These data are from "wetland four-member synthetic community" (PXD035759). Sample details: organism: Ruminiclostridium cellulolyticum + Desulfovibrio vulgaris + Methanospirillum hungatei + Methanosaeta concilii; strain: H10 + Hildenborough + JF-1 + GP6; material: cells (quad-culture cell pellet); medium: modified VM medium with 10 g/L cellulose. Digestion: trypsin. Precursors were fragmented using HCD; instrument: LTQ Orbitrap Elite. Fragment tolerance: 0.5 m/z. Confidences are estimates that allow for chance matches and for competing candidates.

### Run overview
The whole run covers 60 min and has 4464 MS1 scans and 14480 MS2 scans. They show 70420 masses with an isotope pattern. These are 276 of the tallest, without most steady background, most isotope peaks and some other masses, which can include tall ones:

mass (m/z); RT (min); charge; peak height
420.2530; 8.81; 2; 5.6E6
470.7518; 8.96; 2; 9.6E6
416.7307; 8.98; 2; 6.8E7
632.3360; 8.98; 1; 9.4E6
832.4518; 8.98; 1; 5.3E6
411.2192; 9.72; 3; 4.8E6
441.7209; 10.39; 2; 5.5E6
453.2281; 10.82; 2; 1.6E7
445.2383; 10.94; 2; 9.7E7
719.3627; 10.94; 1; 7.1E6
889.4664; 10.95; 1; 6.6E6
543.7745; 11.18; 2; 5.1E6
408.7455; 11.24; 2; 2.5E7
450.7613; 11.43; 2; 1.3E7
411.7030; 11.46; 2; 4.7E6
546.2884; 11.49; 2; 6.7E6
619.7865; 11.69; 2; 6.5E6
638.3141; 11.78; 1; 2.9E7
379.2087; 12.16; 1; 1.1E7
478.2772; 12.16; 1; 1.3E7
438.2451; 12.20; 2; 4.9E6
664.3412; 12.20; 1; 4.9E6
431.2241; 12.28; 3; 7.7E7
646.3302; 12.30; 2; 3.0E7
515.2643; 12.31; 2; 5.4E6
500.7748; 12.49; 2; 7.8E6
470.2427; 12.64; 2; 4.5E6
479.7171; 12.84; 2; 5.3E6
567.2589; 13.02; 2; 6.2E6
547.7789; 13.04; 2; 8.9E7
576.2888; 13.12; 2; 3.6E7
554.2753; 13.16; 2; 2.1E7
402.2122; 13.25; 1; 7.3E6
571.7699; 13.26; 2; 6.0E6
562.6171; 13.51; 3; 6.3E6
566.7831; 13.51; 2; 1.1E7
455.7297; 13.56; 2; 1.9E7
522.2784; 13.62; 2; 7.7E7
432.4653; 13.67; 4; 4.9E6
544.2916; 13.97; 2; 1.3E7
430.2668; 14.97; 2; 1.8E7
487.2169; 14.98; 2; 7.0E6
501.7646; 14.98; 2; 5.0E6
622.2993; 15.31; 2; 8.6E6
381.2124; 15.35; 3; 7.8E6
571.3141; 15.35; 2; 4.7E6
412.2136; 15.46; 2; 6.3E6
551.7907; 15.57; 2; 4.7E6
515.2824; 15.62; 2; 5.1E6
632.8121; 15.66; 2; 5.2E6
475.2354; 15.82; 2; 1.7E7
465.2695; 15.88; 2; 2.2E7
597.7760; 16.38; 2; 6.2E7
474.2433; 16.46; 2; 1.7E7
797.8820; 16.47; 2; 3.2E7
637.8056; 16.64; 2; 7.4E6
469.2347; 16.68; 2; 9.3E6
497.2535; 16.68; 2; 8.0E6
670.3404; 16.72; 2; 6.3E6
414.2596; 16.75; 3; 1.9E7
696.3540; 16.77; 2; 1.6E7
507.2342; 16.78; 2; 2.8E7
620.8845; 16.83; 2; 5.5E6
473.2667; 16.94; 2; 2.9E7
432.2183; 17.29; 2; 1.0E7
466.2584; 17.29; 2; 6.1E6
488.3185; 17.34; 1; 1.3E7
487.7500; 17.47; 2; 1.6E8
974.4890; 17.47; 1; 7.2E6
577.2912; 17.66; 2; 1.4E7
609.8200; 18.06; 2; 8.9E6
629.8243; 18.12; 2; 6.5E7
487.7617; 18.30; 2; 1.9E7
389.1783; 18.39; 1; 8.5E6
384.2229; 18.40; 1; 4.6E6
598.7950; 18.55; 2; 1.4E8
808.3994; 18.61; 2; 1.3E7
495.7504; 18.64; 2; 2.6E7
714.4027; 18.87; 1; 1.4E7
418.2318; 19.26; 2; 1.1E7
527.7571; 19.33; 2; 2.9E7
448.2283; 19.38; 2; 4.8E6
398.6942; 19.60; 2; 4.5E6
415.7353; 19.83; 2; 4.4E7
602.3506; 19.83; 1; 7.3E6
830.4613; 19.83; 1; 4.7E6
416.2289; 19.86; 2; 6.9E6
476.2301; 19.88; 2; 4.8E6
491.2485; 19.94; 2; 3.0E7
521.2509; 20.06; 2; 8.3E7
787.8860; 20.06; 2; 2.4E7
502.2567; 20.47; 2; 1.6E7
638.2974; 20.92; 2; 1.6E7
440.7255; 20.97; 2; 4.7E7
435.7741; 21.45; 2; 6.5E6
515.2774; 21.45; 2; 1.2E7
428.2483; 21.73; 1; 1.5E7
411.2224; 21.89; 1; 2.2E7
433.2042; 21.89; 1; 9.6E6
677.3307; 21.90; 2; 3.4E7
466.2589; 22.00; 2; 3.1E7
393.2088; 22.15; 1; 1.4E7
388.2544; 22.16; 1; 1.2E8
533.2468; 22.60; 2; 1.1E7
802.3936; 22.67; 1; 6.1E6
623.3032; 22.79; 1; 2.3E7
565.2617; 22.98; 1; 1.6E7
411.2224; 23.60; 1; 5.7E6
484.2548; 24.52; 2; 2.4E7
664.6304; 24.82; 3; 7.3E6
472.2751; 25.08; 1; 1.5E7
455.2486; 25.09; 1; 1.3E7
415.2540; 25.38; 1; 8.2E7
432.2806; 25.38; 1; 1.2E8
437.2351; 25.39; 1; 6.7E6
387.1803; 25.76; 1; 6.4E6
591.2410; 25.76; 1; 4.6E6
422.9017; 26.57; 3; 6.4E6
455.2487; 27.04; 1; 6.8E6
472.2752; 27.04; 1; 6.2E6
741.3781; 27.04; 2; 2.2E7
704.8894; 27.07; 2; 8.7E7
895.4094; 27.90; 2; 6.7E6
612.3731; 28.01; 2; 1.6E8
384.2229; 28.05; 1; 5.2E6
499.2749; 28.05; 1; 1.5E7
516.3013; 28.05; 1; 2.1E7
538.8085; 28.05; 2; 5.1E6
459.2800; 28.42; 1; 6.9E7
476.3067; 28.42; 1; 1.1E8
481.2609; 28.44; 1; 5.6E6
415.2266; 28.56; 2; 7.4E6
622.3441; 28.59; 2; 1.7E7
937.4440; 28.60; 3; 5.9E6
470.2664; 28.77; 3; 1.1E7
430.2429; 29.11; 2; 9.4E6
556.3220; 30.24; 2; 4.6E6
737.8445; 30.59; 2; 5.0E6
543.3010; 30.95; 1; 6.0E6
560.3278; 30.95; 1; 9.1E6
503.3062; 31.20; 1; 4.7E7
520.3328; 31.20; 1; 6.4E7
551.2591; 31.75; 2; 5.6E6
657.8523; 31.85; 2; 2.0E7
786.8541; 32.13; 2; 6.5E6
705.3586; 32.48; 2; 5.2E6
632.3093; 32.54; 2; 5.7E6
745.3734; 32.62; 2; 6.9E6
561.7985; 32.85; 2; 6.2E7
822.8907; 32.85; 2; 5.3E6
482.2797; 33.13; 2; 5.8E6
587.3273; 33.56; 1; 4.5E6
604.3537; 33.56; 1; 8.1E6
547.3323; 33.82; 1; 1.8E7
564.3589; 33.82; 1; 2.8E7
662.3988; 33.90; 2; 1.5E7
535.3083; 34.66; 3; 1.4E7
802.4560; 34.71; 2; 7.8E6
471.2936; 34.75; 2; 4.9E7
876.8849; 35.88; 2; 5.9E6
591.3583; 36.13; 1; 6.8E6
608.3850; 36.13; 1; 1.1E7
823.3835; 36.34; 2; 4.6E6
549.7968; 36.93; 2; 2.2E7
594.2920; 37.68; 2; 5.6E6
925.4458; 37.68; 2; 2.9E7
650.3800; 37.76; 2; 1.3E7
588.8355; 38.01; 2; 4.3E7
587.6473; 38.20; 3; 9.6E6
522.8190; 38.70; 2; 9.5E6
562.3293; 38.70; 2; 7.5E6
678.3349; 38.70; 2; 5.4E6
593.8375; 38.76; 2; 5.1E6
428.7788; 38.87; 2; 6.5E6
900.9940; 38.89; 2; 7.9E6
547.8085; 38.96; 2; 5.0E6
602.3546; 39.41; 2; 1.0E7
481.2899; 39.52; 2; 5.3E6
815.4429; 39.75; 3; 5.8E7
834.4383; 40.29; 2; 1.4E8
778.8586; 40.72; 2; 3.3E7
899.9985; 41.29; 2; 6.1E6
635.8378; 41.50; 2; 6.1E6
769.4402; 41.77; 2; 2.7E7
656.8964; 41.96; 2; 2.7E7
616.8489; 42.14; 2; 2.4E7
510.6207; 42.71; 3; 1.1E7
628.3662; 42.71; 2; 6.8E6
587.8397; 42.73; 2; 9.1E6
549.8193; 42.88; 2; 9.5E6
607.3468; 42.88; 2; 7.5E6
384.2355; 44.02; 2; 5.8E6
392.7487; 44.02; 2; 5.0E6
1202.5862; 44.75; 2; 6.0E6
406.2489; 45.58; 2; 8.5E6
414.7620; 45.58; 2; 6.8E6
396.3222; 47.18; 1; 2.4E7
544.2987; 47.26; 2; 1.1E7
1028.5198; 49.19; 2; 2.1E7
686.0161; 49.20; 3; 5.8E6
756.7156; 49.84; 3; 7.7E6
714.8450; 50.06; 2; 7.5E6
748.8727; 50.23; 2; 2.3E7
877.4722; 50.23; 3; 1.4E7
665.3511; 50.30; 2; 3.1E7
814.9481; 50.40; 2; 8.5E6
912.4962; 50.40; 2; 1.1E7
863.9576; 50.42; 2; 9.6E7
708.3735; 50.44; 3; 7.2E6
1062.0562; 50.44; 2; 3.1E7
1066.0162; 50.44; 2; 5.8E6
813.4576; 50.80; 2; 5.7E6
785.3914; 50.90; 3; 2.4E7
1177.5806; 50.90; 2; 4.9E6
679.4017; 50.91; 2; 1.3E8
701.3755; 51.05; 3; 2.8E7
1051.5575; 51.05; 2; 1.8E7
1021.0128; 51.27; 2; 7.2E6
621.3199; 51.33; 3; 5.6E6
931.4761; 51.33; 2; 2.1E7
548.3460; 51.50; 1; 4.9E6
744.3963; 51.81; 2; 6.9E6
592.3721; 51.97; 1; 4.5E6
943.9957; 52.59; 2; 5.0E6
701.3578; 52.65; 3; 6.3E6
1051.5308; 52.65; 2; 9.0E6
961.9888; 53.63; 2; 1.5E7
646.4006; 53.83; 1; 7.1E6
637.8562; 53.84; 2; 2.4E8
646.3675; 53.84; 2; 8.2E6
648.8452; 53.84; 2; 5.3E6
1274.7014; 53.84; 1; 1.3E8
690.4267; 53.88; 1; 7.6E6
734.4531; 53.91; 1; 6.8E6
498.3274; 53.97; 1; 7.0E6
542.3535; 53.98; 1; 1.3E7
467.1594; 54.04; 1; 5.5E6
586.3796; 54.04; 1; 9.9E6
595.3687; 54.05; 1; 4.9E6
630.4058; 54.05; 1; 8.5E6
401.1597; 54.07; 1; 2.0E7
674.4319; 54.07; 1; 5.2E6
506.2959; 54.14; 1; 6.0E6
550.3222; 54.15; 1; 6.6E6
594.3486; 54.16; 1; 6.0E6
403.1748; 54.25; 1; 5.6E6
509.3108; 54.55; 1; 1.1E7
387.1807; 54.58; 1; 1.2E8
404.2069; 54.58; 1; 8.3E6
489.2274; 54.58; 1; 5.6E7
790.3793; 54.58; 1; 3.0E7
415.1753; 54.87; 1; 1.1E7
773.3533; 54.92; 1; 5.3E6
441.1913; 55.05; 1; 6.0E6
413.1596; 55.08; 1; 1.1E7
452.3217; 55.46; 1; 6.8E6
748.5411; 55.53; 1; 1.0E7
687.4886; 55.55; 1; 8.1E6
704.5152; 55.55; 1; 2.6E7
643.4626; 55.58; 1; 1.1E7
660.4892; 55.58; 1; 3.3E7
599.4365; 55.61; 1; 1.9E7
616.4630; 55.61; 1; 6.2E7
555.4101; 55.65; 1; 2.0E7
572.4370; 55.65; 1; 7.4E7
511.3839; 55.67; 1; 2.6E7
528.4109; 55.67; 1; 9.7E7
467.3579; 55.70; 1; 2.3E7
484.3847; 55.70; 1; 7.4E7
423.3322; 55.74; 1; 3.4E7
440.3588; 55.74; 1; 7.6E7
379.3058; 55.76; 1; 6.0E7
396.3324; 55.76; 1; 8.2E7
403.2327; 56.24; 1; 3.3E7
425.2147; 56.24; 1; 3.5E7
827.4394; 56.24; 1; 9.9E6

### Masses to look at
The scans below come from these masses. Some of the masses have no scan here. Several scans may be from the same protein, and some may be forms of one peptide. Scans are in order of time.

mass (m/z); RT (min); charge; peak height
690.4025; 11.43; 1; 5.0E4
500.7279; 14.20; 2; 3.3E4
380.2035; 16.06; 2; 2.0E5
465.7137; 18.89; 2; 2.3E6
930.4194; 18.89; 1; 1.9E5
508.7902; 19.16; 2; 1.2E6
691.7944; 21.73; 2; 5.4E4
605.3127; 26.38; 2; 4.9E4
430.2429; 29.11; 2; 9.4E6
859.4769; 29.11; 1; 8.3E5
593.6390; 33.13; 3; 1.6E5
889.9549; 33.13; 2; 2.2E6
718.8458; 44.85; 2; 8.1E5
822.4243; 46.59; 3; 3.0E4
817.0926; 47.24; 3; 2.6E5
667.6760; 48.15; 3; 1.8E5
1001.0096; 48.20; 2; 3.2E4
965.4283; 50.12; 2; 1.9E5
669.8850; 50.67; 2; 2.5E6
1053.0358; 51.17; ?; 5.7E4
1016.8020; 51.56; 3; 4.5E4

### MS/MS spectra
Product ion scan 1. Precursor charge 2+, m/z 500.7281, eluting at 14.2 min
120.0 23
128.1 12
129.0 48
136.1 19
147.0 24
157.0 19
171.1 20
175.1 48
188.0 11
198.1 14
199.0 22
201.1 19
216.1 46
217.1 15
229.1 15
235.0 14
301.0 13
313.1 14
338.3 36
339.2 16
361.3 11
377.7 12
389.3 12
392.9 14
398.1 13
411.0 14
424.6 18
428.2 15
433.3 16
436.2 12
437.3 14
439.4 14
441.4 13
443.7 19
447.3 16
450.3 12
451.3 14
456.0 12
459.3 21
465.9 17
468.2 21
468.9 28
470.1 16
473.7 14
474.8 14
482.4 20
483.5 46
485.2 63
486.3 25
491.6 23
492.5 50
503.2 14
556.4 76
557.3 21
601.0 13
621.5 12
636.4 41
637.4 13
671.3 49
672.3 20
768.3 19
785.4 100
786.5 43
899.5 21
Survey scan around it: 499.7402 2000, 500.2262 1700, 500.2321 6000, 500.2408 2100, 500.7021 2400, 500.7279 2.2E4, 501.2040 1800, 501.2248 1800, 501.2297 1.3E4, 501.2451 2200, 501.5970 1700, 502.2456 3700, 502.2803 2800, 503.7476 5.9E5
Peak annotations: y1 at 175.1; y2 at 338.3; y3 at 485.2; y4 at 556.4; y5 at 671.3; y6 at 785.4; y7 at 899.5; y7^2 at 450.3; b2 at 216.1; b2-H2O at 198.1; b2-NH3 at 199.0; b3-NH3 at 313.1; b4-NH3 at 428.2; F immonium at 120.0; Y immonium at 136.1; y3 iso1 at 486.3; y4 iso1 at 557.3; y5 iso1 at 672.3; y6 iso1 at 786.5
Proposed sequence: TNNDAFYR
Confidence: very strong
Alternative assignments: nothing close
From: DEAD/DEAH box helicase domain protein (Ccel_0964, B8I966)

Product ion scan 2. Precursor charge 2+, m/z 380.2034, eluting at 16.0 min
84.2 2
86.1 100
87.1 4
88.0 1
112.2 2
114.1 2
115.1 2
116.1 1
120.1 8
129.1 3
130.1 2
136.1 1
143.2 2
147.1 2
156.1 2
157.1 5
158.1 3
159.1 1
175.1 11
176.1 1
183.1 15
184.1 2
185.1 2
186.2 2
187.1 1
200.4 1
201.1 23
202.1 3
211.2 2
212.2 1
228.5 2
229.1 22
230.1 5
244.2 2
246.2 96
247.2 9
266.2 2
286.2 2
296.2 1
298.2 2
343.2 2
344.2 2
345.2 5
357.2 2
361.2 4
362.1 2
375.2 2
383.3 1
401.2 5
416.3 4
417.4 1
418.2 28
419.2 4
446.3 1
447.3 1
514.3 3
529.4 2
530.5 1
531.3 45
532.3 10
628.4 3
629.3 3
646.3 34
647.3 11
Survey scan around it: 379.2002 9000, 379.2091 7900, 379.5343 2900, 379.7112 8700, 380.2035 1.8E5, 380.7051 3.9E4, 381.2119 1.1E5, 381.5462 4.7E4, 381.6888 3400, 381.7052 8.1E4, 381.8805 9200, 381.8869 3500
Peak annotations: y1 at 175.1; y2 at 246.2; y3 at 361.2; y4 at 418.2; y5 at 531.3; y5^2 at 266.2; y6 at 646.3; b2 at 229.1; y1-H2O at 157.1; y3-NH3 at 344.2; y4-NH3 at 401.2; y6-H2O at 628.4; y6-NH3 at 629.3; a2 at 201.1; y4 iso1 at 419.2; y5 iso1 at 532.3; y6 iso1 at 647.3
Proposed sequence: LDIGDAR
Confidence: very strong
Alternative assignments: nothing close
From: Hydrogenase expression/formation protein HypE (Ccel_0465, B8I6F5)

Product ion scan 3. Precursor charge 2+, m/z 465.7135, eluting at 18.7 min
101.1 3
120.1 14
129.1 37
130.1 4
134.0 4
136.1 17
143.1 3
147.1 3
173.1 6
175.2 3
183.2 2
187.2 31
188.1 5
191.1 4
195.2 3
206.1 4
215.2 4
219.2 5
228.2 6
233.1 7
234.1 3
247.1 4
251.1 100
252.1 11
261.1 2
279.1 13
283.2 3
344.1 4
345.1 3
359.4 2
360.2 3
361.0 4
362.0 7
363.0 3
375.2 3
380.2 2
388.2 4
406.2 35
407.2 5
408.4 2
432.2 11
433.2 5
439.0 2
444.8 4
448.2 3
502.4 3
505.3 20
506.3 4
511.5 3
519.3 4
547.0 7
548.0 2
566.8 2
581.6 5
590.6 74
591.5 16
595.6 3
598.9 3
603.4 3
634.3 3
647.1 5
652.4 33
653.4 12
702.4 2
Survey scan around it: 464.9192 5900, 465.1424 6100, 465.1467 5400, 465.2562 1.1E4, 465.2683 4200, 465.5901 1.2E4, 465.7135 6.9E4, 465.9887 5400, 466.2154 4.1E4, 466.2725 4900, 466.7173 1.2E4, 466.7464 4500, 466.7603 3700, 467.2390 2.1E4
Peak annotations: y1 at 134.0; y4 at 406.2; y5 at 505.3; y6 at 652.4; b2 at 279.1; b5 at 653.4; y4-H2O at 388.2; y6-H2O at 634.3; a2 at 251.1; F immonium at 120.1; Y immonium at 136.1; y4 iso1 at 407.2; y5 iso1 at 506.3
Proposed sequence: DYFVKGSD
Confidence: strong
Alternative assignments: nothing close
From: S-layer domain protein (Ccel_3132, B8I097)

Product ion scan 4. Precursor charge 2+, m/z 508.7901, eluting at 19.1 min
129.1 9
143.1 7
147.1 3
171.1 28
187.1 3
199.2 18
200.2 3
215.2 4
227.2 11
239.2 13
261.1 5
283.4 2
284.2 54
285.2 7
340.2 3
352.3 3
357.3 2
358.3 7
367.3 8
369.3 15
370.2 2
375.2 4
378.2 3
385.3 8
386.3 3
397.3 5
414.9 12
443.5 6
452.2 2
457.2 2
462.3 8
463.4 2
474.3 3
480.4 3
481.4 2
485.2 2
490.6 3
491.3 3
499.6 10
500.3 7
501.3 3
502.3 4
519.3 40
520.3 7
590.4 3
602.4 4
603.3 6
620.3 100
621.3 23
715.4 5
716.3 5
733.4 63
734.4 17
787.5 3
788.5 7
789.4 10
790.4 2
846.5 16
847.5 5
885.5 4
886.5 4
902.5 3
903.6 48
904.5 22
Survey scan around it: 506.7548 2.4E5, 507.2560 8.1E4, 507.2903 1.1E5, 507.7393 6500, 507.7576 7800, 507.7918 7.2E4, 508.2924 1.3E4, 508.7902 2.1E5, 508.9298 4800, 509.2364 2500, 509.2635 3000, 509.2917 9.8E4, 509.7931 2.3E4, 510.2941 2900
Peak annotations: y1 at 147.1; y2 at 261.1; y3 at 375.2; y4 at 462.3; y5 at 519.3; y6 at 620.3; y7 at 733.4; y7^2 at 367.3; y8 at 846.5; y9 at 903.6; b2 at 171.1; b3 at 284.2; b4 at 397.3; y1-H2O at 129.1; y3-H2O at 357.3; y5-NH3 at 502.3; y6-H2O at 602.4; y6-NH3 at 603.3; y7-H2O at 715.4; y8-H2O^2 at 414.9; y9-H2O at 885.5; b5-H2O at 480.4; a2 at 143.1; a4 at 369.3; precursor-H2O^2 at 499.6; y4 iso1 at 463.4; y5 iso1 at 520.3; y6 iso1 at 621.3; y7 iso1 at 734.4; y8 iso1 at 847.5; y9 iso1 at 904.5
Proposed sequence: IGLLTGSNNK
Confidence: very strong
Alternative assignments: nothing close
From: S-layer domain protein (Ccel_3132, B8I097)

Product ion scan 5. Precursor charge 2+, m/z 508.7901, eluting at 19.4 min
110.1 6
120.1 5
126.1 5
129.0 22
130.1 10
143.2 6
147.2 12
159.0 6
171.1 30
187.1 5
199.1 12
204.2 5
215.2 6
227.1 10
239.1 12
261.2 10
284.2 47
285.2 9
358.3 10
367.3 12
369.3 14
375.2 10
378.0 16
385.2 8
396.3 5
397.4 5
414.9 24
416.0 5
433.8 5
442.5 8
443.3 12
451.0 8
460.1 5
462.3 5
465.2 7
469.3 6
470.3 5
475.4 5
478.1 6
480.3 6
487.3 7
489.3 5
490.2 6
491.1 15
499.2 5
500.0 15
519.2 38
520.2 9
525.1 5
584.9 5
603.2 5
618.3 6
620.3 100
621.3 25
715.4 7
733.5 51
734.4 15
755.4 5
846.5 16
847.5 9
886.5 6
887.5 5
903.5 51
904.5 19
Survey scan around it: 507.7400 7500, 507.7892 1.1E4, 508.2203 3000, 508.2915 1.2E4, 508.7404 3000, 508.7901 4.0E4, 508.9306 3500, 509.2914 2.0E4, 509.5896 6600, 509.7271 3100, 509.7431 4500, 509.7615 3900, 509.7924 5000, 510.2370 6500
Same precursor as scan 4 and at about the same time. Shared peaks include scan 4's y3, y4, y5, y6, y7, y7^2, y8 and y9.
Peak annotations: y1 at 147.2; y2 at 261.2; y3 at 375.2; y4 at 462.3; y5 at 519.2; y6 at 620.3; y7 at 733.5; y7^2 at 367.3; y8 at 846.5; y9 at 903.5; b2 at 171.1; b3 at 284.2; b4 at 397.4; y1-H2O at 129.0; y6-NH3 at 603.2; y7-H2O at 715.4; y8-H2O^2 at 414.9; y9-NH3 at 886.5; y9-H2O^2 at 443.3; b5-H2O at 480.3; a2 at 143.2; a4 at 369.3; y7-H2O^2 or y3-NH3 at 358.3; precursor-H2O^2 at 500.0; y5 iso1 at 520.2; y6 iso1 at 621.3; y7 iso1 at 734.4; y8 iso1 at 847.5; y9 iso1 at 904.5
Proposed sequence: IGLLTGSNNK
Confidence: very strong
Alternative assignments: nothing close
From: S-layer domain protein (Ccel_3132, B8I097)

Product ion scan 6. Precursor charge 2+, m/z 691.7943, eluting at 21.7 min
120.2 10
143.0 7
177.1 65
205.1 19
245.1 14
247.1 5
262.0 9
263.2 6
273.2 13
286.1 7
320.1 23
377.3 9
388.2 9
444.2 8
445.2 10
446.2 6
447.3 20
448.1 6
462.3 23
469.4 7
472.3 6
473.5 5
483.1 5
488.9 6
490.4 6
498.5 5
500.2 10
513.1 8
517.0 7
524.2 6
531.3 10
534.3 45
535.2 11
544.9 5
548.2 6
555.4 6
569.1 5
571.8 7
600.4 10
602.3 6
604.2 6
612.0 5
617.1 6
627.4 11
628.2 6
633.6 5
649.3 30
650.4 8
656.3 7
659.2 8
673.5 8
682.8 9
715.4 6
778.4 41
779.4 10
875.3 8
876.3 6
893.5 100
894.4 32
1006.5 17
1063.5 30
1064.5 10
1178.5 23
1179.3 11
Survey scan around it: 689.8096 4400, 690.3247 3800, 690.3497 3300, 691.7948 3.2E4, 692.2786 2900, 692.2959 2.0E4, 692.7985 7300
Peak annotations: y4 at 447.3; y5 at 534.3; y6 at 649.3; y7 at 778.4; y8 at 893.5; y9 at 1006.5; y10 at 1063.5; y11 at 1178.5; b2 at 205.1; b3 at 320.1; b4 at 377.3; b5 at 490.4; y2-NH3 at 245.1; y8-H2O at 875.3; b5-H2O at 472.3; a2 at 177.1; a5 at 462.3; precursor-H2O^2 at 682.8; F immonium at 120.2; y4 iso1 at 448.1; y5 iso1 at 535.2; y6 iso1 at 650.4; y7 iso1 at 779.4; y8 iso1 at 894.4; y10 iso1 at 1064.5; y11 iso1 at 1179.3
Proposed sequence: GFN[Deamidated]GLDEDSGQSR
Confidence: very strong
Alternative assignments: nothing close
From: Extracellular solute-binding protein family 1 (Ccel_1133, B8HZZ0)

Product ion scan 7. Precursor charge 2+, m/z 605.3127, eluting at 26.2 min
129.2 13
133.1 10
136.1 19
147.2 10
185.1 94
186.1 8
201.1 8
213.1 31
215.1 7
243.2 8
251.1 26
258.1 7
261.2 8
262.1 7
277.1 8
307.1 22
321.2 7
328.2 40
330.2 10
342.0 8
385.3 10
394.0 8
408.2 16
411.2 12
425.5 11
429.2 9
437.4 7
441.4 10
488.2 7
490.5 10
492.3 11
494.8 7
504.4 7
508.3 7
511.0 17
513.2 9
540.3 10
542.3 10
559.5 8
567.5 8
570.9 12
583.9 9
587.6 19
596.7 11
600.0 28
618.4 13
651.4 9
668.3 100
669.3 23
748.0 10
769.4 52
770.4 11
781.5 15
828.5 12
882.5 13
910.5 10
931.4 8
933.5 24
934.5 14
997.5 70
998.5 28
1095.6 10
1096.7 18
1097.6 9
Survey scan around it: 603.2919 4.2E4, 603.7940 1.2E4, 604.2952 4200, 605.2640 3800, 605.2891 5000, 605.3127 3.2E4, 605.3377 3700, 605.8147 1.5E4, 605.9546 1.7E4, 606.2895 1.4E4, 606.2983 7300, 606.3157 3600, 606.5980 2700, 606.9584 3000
Peak annotations: y1 at 147.2; y2 at 261.2; y3 at 408.2; y5 at 668.3; y6 at 769.4; y6^2 at 385.3; y7 at 882.5; y8 at 997.5; y9 at 1096.7; b2 at 213.1; b3 at 328.2; b4 at 441.4; b5 at 542.3; y1-H2O at 129.2; y2-H2O at 243.2; b8-H2O at 931.4; a2 at 185.1; Y immonium at 136.1; y5 iso1 at 669.3; y6 iso1 at 770.4; y8 iso1 at 998.5; y9 iso1 at 1097.6
Proposed sequence: IVDLTPYM[Oxidation]NK
Confidence: very strong
Alternative assignments: nothing close
From: Extracellular solute-binding protein family 1 (Ccel_1133, B8HZZ0)

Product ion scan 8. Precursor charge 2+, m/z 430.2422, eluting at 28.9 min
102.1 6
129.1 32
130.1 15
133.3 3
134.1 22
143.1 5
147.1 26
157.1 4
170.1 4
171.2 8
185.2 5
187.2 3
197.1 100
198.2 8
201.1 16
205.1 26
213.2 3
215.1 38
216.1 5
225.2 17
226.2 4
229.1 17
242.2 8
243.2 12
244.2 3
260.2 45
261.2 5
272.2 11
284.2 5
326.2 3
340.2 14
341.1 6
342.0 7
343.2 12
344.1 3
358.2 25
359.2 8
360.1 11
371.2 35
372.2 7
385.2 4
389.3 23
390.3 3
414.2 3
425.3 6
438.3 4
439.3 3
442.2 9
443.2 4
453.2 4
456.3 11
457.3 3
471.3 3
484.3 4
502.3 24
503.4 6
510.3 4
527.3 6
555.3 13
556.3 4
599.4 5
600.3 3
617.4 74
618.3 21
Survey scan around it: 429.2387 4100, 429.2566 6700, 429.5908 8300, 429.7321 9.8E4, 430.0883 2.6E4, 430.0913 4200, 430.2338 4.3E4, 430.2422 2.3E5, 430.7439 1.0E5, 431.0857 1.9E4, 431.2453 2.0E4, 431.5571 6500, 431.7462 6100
Peak annotations: y1 at 147.1; y2 at 260.2; y3 at 389.3; y4 at 502.3; y5 at 617.4; b2 at 243.2; b3 at 358.2; b4 at 471.3; y1-H2O at 129.1; y2-H2O at 242.2; y3-H2O at 371.2; y4-H2O at 484.3; y5-H2O at 599.4; b2-H2O at 225.2; b3-H2O at 340.2; b4-H2O at 453.2; a1 at 102.1; a2 at 215.1; b3 iso1 at 359.2; y3 iso1 at 390.3; y4 iso1 at 503.4; y5 iso1 at 618.3
Proposed sequence: EIDLELK
Confidence: very strong
Alternative assignments: nothing close
From: Uncharacterized protein (Ccel_0135, B8I4G9)

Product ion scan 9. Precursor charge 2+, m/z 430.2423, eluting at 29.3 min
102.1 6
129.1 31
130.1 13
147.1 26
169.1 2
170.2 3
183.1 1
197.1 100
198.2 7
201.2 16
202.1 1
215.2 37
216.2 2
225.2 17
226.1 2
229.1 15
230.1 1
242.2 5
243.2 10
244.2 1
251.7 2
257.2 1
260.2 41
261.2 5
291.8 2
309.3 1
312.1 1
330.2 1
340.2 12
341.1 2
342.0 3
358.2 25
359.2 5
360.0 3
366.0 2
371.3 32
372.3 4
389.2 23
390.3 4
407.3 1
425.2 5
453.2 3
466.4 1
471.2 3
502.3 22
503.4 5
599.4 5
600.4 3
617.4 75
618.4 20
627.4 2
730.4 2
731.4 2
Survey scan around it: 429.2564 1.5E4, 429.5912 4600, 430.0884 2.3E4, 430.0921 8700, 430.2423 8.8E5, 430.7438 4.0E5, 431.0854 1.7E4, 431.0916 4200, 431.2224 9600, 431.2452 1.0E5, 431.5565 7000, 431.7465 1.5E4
Same precursor as scan 8 and at about the same time. Shared peaks include that scan's b2, b3, b4, y1, y2, y3, y4 and y5.
Peak annotations: y1 at 147.1; y2 at 260.2; y3 at 389.2; y4 at 502.3; y5 at 617.4; y6 at 730.4; b2 at 243.2; b3 at 358.2; b4 at 471.2; y1-H2O at 129.1; y2-H2O at 242.2; y3-H2O at 371.3; y5-H2O at 599.4; b2-H2O at 225.2; b3-H2O at 340.2; b4-H2O at 453.2; a1 at 102.1; a2 at 215.2; b3 iso1 at 359.2; y3 iso1 at 390.3; y4 iso1 at 503.4; y5 iso1 at 618.4
Proposed sequence: EIDLELK
Confidence: very strong
Alternative assignments: nothing close
From: Uncharacterized protein (Ccel_0135, B8I4G9)

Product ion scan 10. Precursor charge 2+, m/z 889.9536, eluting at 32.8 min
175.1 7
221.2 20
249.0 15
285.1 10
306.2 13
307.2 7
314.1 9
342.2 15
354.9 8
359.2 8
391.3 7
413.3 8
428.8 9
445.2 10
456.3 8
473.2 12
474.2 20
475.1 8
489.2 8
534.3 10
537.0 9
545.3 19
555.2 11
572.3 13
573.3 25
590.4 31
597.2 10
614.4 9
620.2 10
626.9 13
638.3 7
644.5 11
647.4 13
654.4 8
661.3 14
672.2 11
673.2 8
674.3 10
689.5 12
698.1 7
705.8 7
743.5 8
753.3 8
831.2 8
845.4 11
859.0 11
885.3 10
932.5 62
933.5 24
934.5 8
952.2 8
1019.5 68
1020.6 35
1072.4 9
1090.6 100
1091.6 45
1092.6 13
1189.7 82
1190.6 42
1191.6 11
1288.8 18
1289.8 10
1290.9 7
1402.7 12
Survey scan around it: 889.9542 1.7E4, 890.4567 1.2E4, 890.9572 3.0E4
Peak annotations: y1 at 175.1; y5 at 534.3; y6 at 647.4; y9 at 932.5; y10 at 1019.5; y11 at 1090.6; y12 at 1189.7; y13 at 1288.8; y14 at 1402.7; b3 at 306.2; b6 at 590.4; b7 at 689.5; y11-H2O^2 at 537.0; b4-H2O at 359.2; b5-H2O at 473.2; b5-NH3 at 474.2; b6-H2O at 572.3; b6-NH3 at 573.3; b8-NH3 at 743.5; a2 at 221.2; b5-NH3 iso1 at 475.1; y9 iso1 at 933.5; y10 iso1 at 1020.6; y11 iso1 at 1091.6; y12 iso1 at 1190.6; y13 iso1 at 1289.8
Proposed sequence: TFGANVVASPSTLTNSGR
Confidence: very strong
Alternative assignments: nothing close
From: Tryptophan synthase beta chain (trpB, B8I614)

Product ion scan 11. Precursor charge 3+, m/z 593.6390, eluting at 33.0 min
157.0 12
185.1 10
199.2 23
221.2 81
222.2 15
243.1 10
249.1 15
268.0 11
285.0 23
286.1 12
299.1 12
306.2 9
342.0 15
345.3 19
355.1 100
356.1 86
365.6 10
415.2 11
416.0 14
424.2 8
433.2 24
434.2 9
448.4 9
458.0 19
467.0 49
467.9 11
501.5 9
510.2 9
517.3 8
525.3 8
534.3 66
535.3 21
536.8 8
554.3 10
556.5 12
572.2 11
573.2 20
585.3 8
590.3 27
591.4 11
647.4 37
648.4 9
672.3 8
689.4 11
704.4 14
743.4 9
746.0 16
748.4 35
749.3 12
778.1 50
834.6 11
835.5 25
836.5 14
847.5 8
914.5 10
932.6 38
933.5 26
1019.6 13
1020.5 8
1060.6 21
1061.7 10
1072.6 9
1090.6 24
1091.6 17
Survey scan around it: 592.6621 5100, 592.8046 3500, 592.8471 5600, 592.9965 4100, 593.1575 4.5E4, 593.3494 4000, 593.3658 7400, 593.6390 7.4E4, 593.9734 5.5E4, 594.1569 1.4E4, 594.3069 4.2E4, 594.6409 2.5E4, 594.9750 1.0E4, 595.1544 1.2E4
Same neutral mass as scan 10, in a different charge state and at about the same time. The peaks in common include scan 10's b3, b6, b7, y5, y6, y9, y10 and y11.
Peak annotations: y4 at 433.2; y5 at 534.3; y6 at 647.4; y7 at 748.4; y8 at 835.5; y9 at 932.6; y9^2 at 467.0; y10 at 1019.6; y10^2 at 510.2; y11 at 1090.6; b2 at 249.1; b3 at 306.2; b6 at 590.3; b7 at 689.4; b9 at 847.5; b9^2 at 424.2; y5-NH3 at 517.3; y9-H2O at 914.5; y11-H2O at 1072.6; y11-H2O^2 at 536.8; b7-NH3 at 672.3; b8-NH3 at 743.4; a2 at 221.2; y4 iso1 at 434.2; y5 iso1 at 535.3; b6 iso1 at 591.4; y6 iso1 at 648.4; y7 iso1 at 749.3; y8 iso1 at 836.5; y9 iso1 at 933.5; y10 iso1 at 1020.5; y11 iso1 at 1091.6
Proposed sequence: TFGANVVASPSTLTNSGR
Confidence: very strong
Alternative assignments: nothing close
From: Tryptophan synthase beta chain (trpB, B8I614)

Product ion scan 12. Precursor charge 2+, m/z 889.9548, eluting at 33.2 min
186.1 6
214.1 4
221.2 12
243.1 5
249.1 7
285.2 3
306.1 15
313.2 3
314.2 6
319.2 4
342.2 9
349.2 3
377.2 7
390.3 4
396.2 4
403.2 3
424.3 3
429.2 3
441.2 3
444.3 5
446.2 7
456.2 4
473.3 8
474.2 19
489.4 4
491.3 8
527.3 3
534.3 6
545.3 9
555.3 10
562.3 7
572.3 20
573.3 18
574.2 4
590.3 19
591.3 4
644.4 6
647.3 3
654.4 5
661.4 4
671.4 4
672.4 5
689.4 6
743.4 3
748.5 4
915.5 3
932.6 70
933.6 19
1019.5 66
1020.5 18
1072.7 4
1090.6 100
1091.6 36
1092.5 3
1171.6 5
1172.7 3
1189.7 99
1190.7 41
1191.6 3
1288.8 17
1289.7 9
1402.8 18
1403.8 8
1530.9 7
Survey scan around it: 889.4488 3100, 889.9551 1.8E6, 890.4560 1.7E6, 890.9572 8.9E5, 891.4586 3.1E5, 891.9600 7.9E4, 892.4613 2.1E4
Same neutral mass as scan 11, in a different charge state and at about the same time. Recurring here: scan 11's b6, b7, y5, y6, y7, y9, y10 and y11.
Peak annotations: y3 at 319.2; y5 at 534.3; y6 at 647.3; y7 at 748.5; y9 at 932.6; y10 at 1019.5; y11 at 1090.6; y12 at 1189.7; y13 at 1288.8; y14 at 1402.8; b2 at 249.1; b3 at 306.1; b4 at 377.2; b5 at 491.3; b6 at 590.3; b7 at 689.4; y2-H2O at 214.1; y9-NH3 at 915.5; y11-H2O at 1072.7; y12-H2O at 1171.6; b5-H2O at 473.3; b5-NH3 at 474.2; b6-H2O at 572.3; b7-H2O at 671.4; b7-NH3 at 672.4; b8-NH3 at 743.4; a2 at 221.2; a4 at 349.2; a6 at 562.3; a7 at 661.4; b6 iso1 at 591.3; y9 iso1 at 933.6; y10 iso1 at 1020.5; y11 iso1 at 1091.6; y12 iso1 at 1190.7; y13 iso1 at 1289.7; y14 iso1 at 1403.8
Proposed sequence: TFGANVVASPSTLTNSGR
Confidence: very strong
Alternative assignments: nothing close
From: Tryptophan synthase beta chain (trpB, B8I614)

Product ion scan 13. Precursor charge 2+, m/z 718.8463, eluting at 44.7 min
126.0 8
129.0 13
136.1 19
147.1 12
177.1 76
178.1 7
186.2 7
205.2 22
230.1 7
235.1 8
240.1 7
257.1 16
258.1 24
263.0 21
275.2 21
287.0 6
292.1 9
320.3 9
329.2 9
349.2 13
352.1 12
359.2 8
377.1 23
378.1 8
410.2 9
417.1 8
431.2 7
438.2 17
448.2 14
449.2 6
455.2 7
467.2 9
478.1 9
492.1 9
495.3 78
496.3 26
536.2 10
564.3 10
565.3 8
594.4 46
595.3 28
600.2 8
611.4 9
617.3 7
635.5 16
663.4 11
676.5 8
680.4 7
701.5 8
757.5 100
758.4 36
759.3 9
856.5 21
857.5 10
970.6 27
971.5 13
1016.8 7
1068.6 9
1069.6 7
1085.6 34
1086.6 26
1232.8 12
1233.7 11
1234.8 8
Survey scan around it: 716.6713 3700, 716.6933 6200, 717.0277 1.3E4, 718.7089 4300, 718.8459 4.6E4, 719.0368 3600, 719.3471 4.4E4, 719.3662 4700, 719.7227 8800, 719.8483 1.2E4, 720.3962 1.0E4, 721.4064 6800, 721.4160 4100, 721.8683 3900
Peak annotations: y1 at 147.1; y2 at 275.2; y3 at 438.2; y4 at 495.3; y5 at 594.4; y6 at 757.5; y7 at 856.5; y8 at 970.6; y9 at 1085.6; y10 at 1232.8; b2 at 205.2; b3 at 352.1; b4 at 467.2; b6 at 680.4; y2-H2O at 257.1; y2-NH3 at 258.1; y9-NH3 at 1068.6; b5-NH3 at 564.3; b6-NH3 at 663.4; a2 at 177.1; Y immonium at 136.1; y4 iso1 at 496.3; y6 iso1 at 758.4; y7 iso1 at 857.5; y8 iso1 at 971.5; y9-NH3 iso1 at 1069.6; y9 iso1 at 1086.6; y10 iso1 at 1233.7
Proposed sequence: GFFDNVYVGYQK
Confidence: very strong
Alternative assignments: nothing close
From: S-layer domain protein (Ccel_3132, B8I097)

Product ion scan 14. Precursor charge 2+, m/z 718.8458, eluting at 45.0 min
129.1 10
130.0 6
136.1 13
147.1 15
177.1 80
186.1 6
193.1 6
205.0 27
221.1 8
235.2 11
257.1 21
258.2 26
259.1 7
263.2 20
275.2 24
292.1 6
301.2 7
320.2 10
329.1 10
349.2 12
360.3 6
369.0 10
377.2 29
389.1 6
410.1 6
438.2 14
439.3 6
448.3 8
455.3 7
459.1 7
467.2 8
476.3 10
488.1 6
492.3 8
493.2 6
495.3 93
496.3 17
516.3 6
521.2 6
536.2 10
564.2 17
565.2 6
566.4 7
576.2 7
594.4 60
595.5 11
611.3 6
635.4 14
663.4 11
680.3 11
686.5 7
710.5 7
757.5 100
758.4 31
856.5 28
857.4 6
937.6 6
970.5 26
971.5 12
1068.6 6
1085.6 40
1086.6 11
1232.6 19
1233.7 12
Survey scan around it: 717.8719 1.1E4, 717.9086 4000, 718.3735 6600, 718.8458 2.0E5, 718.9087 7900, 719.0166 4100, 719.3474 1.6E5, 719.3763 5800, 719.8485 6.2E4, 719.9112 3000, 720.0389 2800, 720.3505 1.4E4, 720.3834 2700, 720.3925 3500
The same precursor as scan 13 and at about the same time. The peaks in common include scan 13's y3, y4, y5, y6, y7, y8, y9 and y10.
Peak annotations: y1 at 147.1; y2 at 275.2; y3 at 438.2; y4 at 495.3; y5 at 594.4; y6 at 757.5; y7 at 856.5; y8 at 970.5; y9 at 1085.6; y10 at 1232.6; b2 at 205.0; b4 at 467.2; b6 at 680.3; y1-H2O at 129.1; y2-H2O at 257.1; y2-NH3 at 258.2; y9-NH3 at 1068.6; b5-NH3 at 564.2; b6-NH3 at 663.4; a2 at 177.1; Y immonium at 136.1; y4 iso1 at 496.3; b5-NH3 iso1 at 565.2; y5 iso1 at 595.5; y6 iso1 at 758.4; y7 iso1 at 857.4; y8 iso1 at 971.5; y9 iso1 at 1086.6; y10 iso1 at 1233.7
Proposed sequence: GFFDNVYVGYQK
Confidence: very strong
Alternative assignments: nothing close
From: S-layer domain protein (Ccel_3132, B8I097)

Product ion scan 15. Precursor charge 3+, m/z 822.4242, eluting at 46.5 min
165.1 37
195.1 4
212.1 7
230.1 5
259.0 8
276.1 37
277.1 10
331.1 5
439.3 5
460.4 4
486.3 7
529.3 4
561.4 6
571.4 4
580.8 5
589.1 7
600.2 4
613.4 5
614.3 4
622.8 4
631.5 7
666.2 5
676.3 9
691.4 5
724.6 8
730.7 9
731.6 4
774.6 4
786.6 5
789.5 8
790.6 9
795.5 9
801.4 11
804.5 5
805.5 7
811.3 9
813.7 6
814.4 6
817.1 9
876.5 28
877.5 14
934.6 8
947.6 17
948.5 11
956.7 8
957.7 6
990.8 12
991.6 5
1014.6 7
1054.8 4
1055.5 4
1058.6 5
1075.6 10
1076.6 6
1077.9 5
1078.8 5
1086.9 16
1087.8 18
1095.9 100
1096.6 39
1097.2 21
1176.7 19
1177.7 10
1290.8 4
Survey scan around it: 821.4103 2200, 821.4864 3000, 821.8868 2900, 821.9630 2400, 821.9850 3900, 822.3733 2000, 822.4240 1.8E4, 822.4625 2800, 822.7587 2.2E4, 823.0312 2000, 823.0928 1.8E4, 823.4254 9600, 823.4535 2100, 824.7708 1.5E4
Peak annotations: y4 at 460.4; y5 at 561.4; y6 at 676.3; y7 at 789.5; y8 at 876.5; y9 at 947.6; y10 at 1075.6; y18^2 at 990.8; y20^2 at 1095.9; b2 at 276.1; b4 at 486.3; b14^2 at 795.5; y10-NH3 at 1058.6; a5 at 571.4; y14^2 or y20^3 at 730.7; b10 or y11 at 1176.7; y8 iso1 at 877.5; y9 iso1 at 948.5; y10 iso1 at 1076.6
Proposed sequence: M[Oxidation]QPLIDKYNGLTQASLDTELAK
Confidence: very strong
Alternative assignments: nothing close
From: S-layer domain protein (Ccel_3132, B8I097)

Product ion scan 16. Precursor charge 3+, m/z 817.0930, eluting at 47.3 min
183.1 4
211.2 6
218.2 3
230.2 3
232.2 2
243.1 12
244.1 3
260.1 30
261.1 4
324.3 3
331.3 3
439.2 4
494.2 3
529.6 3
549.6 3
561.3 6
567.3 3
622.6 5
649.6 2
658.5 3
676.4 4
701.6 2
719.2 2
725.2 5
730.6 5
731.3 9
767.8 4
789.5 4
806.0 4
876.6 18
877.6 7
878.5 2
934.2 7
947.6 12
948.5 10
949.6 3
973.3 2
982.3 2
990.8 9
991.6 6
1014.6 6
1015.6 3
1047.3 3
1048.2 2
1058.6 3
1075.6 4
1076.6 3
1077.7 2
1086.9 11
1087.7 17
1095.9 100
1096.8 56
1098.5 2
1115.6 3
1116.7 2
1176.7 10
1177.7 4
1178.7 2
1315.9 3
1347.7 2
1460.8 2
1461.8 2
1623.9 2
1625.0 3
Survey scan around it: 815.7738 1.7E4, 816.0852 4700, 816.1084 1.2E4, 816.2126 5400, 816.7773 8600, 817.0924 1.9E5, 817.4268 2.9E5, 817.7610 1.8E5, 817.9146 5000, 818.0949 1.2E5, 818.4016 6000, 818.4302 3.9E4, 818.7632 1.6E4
Against scan 15, the neutral mass is about 15.99 Da lighter. Recurring here: that scan's y5, y6, y7, y9, y10, y18^2 and y20^2. Moved by the same mass: scan 15's b2 to 260.1.
Peak annotations: y2 at 218.2; y3 at 331.3; y5 at 561.3; y6 at 676.4; y7 at 789.5; y9 at 947.6; y10 at 1075.6; y11 at 1176.7; y14 at 1460.8; y14^2 at 731.3; y15 at 1623.9; y17^2 at 934.2; y18^2 at 990.8; y19^2 at 1047.3; y20^2 at 1095.9; b2 at 260.1; y6-H2O at 658.5; y10-NH3 at 1058.6; y20-H2O^2 at 1086.9; b2-NH3 at 243.1; a2 at 232.2; y8 or y16^2 at 876.6; y11 iso1 at 1177.7
Proposed sequence: MQPLIDKYNGLTQASLDTELAK
Confidence: very strong
Alternative assignments: nothing close
From: S-layer domain protein (Ccel_3132, B8I097)

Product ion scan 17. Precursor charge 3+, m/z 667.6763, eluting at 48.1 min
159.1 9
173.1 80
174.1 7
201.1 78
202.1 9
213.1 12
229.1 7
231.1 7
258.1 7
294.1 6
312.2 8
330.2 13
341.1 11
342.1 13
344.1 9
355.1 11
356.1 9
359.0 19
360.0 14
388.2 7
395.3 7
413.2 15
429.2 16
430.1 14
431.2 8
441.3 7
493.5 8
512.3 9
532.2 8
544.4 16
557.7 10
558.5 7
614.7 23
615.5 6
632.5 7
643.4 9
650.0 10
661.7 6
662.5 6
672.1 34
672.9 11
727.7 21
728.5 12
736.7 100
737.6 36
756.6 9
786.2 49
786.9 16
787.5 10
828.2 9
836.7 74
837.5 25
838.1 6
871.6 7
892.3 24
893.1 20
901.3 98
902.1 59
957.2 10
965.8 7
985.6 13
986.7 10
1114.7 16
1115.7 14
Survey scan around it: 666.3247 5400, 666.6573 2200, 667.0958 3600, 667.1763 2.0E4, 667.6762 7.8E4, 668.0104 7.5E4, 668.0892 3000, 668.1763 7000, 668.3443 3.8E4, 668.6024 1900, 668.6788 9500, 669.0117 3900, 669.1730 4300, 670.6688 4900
Peak annotations: y3 at 388.2; y4 at 544.4; y5 at 643.4; y6 at 756.6; y7 at 871.6; y8 at 985.6; y8^2 at 493.5; y9 at 1114.7; y9^2 at 557.7; y11^2 at 672.1; y12^2 at 736.7; y13^2 at 786.2; y14^2 at 836.7; y15^2 at 901.3; y16^2 at 965.8; b2 at 201.1; b3 at 330.2; y2-NH3 at 258.1; b3-H2O at 312.2; b4-H2O at 413.2; b5-H2O at 512.3; a2 at 173.1; y8 iso1 at 986.7; y9 iso1 at 1115.7
Proposed sequence: AEETVEDIENDIVRIQK
Confidence: very strong
Alternative assignments: nothing close
From: Uncharacterized protein (Ccel_0135, B8I4G9)

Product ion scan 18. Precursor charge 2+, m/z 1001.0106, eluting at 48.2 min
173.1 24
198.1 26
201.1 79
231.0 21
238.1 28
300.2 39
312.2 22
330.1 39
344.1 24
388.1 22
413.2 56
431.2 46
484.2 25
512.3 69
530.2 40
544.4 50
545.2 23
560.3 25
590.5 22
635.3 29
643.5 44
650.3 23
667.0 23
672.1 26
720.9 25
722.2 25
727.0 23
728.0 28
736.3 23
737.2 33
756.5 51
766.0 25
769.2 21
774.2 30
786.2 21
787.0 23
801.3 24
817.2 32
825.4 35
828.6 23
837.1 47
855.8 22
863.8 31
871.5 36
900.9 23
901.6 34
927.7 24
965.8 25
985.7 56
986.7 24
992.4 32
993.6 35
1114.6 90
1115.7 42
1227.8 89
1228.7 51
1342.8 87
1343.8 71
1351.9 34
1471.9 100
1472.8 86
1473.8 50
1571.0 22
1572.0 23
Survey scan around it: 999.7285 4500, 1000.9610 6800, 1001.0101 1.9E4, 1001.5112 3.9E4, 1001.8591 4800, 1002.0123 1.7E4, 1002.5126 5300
Same neutral mass as scan 17, at another charge and at about the same time. Shared peaks include that scan's y7, y8, y9, y11^2, y12^2, y13^2, y15^2 and y16^2.
Peak annotations: y4 at 544.4; y5 at 643.5; y6 at 756.5; y7 at 871.5; y8 at 985.7; y9 at 1114.6; y10 at 1227.8; y11 at 1342.8; y11^2 at 672.1; y12 at 1471.9; y12^2 at 736.3; y13 at 1571.0; y13^2 at 786.2; y15^2 at 900.9; y16^2 at 965.8; b2 at 201.1; b3 at 330.1; b4 at 431.2; b5 at 530.2; b7 at 774.2; b3-H2O at 312.2; b4-H2O at 413.2; b5-H2O at 512.3; a2 at 173.1; precursor-H2O^2 at 992.4; y4 iso1 at 545.2; y8 iso1 at 986.7; y9 iso1 at 1115.7; y10 iso1 at 1228.7; y11 iso1 at 1343.8; y12 iso1 at 1472.8; y13 iso1 at 1572.0
Proposed sequence: AEETVEDIENDIVRIQK
Confidence: very strong
Alternative assignments: nothing close
From: Uncharacterized protein (Ccel_0135, B8I4G9)

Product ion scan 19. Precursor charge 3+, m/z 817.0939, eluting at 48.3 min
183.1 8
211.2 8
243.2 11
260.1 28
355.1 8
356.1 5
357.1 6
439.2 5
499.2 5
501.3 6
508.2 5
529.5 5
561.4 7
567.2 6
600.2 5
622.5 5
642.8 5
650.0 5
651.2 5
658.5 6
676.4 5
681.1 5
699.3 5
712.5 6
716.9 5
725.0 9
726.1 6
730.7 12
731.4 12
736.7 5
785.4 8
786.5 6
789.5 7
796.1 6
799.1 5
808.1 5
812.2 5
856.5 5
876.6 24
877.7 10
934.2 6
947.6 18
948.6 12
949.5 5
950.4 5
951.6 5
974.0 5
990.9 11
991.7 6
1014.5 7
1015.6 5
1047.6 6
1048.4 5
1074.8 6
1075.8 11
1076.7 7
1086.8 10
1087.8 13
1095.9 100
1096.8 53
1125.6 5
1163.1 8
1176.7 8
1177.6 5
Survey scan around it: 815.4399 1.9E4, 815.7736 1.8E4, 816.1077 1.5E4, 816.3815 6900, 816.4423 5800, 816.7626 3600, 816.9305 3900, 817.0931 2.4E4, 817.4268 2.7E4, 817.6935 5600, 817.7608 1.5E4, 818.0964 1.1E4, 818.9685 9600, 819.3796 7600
The same precursor as scan 16. Recurring here: scan 16's y6, y7, y9, y10, y11, y17^2, y18^2 and y20^2.
Peak annotations: y5 at 561.4; y6 at 676.4; y7 at 789.5; y9 at 947.6; y10 at 1075.8; y11 at 1176.7; y17^2 at 934.2; y18^2 at 990.9; y20^2 at 1095.9; b2 at 260.1; b3 at 357.1; y6-H2O at 658.5; y20-H2O^2 at 1086.8; b2-NH3 at 243.2; y20^3 or y14^2 at 730.7; y8 or y16^2 at 876.6; y9 iso1 at 948.6; y10 iso1 at 1076.7; y11 iso1 at 1177.6
Proposed sequence: MQPLIDKYNGLTQASLDTELAK
Confidence: very strong
Alternative assignments: nothing close
From: S-layer domain protein (Ccel_3132, B8I097)

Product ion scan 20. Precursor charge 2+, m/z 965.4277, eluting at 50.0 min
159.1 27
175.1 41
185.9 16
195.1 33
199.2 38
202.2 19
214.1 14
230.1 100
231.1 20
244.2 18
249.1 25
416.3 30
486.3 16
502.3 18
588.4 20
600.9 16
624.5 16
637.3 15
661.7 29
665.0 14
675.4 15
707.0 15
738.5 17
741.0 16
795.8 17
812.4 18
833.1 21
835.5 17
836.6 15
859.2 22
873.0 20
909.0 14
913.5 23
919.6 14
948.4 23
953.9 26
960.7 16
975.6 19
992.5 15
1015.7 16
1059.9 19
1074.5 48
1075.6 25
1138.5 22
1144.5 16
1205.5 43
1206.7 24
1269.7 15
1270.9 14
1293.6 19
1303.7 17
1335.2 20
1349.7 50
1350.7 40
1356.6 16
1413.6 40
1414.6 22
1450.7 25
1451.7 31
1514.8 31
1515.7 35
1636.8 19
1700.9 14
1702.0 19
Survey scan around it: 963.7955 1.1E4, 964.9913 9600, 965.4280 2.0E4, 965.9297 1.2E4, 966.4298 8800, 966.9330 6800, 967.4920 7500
Peak annotations: y1 at 175.1; y4 at 502.3; y6 at 812.4; y7 at 975.6; y8 at 1138.5; y9 at 1269.7; y10 at 1356.6; y11 at 1413.6; y12 at 1514.8; y13 at 1700.9; b2 at 230.1; b3 at 416.3; a2 at 202.2; W immonium at 159.1; y9 iso1 at 1270.9; y11 iso1 at 1414.6; y12 iso1 at 1515.7
Proposed sequence: TQWTGSMYYM[Oxidation]YLVDR
Confidence: very strong
Alternative assignments: nothing close
From: Extracellular solute-binding protein family 1 (Ccel_1133, B8HZZ0)

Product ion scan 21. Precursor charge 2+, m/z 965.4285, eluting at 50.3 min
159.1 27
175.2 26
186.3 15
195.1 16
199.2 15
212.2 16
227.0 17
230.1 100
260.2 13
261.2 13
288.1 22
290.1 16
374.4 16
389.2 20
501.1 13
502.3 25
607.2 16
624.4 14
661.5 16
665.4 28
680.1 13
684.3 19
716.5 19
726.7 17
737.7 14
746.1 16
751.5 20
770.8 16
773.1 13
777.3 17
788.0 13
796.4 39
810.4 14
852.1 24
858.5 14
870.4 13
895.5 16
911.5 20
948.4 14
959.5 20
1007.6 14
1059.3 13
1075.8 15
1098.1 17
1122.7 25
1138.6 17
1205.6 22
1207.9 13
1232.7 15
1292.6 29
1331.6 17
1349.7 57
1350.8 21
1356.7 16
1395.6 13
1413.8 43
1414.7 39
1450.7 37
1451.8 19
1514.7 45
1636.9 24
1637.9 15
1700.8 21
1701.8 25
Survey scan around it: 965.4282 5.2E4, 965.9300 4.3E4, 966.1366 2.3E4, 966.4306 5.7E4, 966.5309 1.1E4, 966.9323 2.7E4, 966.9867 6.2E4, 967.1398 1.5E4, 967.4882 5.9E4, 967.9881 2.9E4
Same precursor as scan 20 and at about the same time. A modification may sit on another residue here, which would move the fragments between the two sites. The peaks in common include scan 20's b2, y1, y4, y10, y11, y12 and y13.
Peak annotations: y1 at 175.2; y2 at 290.1; y3 at 389.2; y4 at 502.3; y5 at 665.4; y6 at 796.4; y7 at 959.5; y8 at 1122.7; y10 at 1356.7; y11 at 1413.8; y12 at 1514.7; y13 at 1700.8; b2 at 230.1; b6 at 661.5; y11-H2O at 1395.6; b2-H2O at 212.2; W immonium at 159.1; y11 iso1 at 1414.7; y13 iso1 at 1701.8
Proposed sequence: TQWTGSM[Oxidation]YYMYLVDR
Confidence: very strong
Alternative assignments: nothing close
From: Extracellular solute-binding protein family 1 (Ccel_1133, B8HZZ0)

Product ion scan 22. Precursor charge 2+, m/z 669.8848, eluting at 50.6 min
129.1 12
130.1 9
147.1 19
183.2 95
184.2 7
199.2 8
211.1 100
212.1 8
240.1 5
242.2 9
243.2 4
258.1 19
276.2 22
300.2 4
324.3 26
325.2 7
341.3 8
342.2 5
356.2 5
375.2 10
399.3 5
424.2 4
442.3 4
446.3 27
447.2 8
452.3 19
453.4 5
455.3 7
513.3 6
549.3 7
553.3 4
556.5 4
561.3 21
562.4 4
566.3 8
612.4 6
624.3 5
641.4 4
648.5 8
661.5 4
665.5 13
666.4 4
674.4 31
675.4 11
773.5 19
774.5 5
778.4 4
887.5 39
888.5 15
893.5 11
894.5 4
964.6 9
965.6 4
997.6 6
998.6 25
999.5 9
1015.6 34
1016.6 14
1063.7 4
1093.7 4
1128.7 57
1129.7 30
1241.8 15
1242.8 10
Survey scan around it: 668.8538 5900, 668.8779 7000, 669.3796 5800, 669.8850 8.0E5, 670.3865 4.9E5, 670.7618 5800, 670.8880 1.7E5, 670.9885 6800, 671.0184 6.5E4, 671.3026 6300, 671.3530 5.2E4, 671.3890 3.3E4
Peak annotations: y1 at 147.1; y2 at 276.2; y3 at 375.2; y4 at 446.3; y5 at 561.3; y6 at 674.4; y7 at 773.5; y8 at 887.5; y9 at 1015.6; y10 at 1128.7; y11 at 1241.8; b2 at 211.1; b3 at 324.3; b4 at 452.3; b5 at 566.3; b6 at 665.5; b7 at 778.4; b8 at 893.5; b9 at 964.6; b10 at 1063.7; y1-H2O at 129.1; y2-H2O at 258.1; y9-H2O at 997.6; y9-NH3 at 998.6; y11-H2O^2 at 612.4; b5-NH3 at 549.3; b6-NH3 at 648.5; a2 at 183.2; a4 at 424.2; y4 iso1 at 447.2; b4 iso1 at 453.4; y5 iso1 at 562.4; b6 iso1 at 666.4; y6 iso1 at 675.4; y7 iso1 at 774.5; y8 iso1 at 888.5; b8 iso1 at 894.5; b9 iso1 at 965.6; y9-NH3 iso1 at 999.5; y9 iso1 at 1016.6; y10 iso1 at 1129.7; y11 iso1 at 1242.8
Proposed sequence: PLLQNVLDAVEK
Confidence: very strong
Alternative assignments: nothing close
From: Extracellular solute-binding protein family 1 (Ccel_1133, B8HZZ0)

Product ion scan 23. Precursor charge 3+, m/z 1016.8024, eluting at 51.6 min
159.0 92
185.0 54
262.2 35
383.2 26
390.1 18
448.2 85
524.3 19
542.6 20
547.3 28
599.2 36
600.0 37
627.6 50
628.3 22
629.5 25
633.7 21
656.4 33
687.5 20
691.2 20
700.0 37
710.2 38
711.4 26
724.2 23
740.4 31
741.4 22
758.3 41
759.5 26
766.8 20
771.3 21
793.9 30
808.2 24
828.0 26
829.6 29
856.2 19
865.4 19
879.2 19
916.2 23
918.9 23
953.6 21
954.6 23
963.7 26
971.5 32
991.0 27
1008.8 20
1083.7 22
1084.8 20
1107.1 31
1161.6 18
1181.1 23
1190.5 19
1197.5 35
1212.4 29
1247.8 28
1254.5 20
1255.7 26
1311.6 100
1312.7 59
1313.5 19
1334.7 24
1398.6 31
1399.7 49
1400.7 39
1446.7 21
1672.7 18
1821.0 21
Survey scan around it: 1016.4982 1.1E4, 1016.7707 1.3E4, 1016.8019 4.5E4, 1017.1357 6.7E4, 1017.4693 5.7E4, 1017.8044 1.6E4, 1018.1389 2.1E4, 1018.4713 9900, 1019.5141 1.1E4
Peak annotations: y2 at 262.2; y4 at 448.2; y5 at 547.3; y6 at 710.2; y10 at 1197.5; y11 at 1254.5; y12 at 1311.6; y12^2 at 656.4; y13 at 1398.6; y13^2 at 700.0; b2 at 185.0; b7 at 687.5; b11 at 1083.7; b8-H2O at 740.4; b14-H2O^2 at 724.2; y8 or b10-NH3 at 953.6; W immonium at 159.0; y12 iso1 at 1312.7
Proposed sequence: IALSSNTAPDIFFSWSGGPM[Oxidation]NEYVDADK
Confidence: strong
Alternative assignments: nothing close
From: Extracellular solute-binding protein family 1 (Ccel_1133, B8HZZ0)

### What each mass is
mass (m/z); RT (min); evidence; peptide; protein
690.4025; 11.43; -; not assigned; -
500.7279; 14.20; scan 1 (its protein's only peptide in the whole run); TNNDAFYR; DEAD/DEAH box helicase domain protein (B8I966) (rests on one peptide)
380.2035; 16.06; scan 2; LDIGDAR; Hydrogenase expression/formation protein HypE (B8I6F5)
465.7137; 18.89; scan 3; DYFVKGSD; S-layer domain protein (B8I097)
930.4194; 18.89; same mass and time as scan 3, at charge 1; DYFVKGSD; S-layer domain protein (B8I097)
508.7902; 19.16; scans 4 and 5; IGLLTGSNNK; S-layer domain protein (B8I097)
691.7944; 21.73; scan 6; GFN[Deamidated]GLDEDSGQSR; Extracellular solute-binding protein family 1 (B8HZZ0)
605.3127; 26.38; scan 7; IVDLTPYM[Oxidation]NK; Extracellular solute-binding protein family 1 (B8HZZ0)
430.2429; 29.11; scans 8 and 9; EIDLELK; Uncharacterized protein (B8I4G9)
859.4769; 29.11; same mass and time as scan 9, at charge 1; EIDLELK; Uncharacterized protein (B8I4G9)
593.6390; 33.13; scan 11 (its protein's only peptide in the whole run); TFGANVVASPSTLTNSGR; trpB (rests on one peptide)
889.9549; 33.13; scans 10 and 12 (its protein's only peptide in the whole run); TFGANVVASPSTLTNSGR; trpB (rests on one peptide)
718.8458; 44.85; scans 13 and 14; GFFDNVYVGYQK; S-layer domain protein (B8I097)
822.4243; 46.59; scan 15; M[Oxidation]QPLIDKYNGLTQASLDTELAK; S-layer domain protein (B8I097)
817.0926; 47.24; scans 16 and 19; MQPLIDKYNGLTQASLDTELAK; S-layer domain protein (B8I097)
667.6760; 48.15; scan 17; AEETVEDIENDIVRIQK; Uncharacterized protein (B8I4G9)
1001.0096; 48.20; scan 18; AEETVEDIENDIVRIQK; Uncharacterized protein (B8I4G9)
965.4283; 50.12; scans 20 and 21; TQWTGSMYYM[Oxidation]YLVDR; Extracellular solute-binding protein family 1 (B8HZZ0)
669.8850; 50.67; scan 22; PLLQNVLDAVEK; Extracellular solute-binding protein family 1 (B8HZZ0)
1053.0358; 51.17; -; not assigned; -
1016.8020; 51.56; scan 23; IALSSNTAPDIFFSWSGGPM[Oxidation]NEYVDADK; Extracellular solute-binding protein family 1 (B8HZZ0)

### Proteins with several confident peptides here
- Scans 3, 4, 5, 13, 14, 15, 16 and 19: 4 peptides of S-layer domain protein (Ccel_3132, B8I097). These scans cover residues 39-60, 169-176, 185-196 and 219-228 of its 478 residues.
- Scans 6, 7, 20, 21, 22 and 23: 5 peptides of Extracellular solute-binding protein family 1 (Ccel_1133, B8HZZ0). These scans cover residues 105-142, 218-232, 273-285 and 389-400 of its 451 residues.
- Scans 8, 9, 17 and 18: 2 peptides of Uncharacterized protein (Ccel_0135, B8I4G9). These scans cover residues 122-145 of its 154 residues.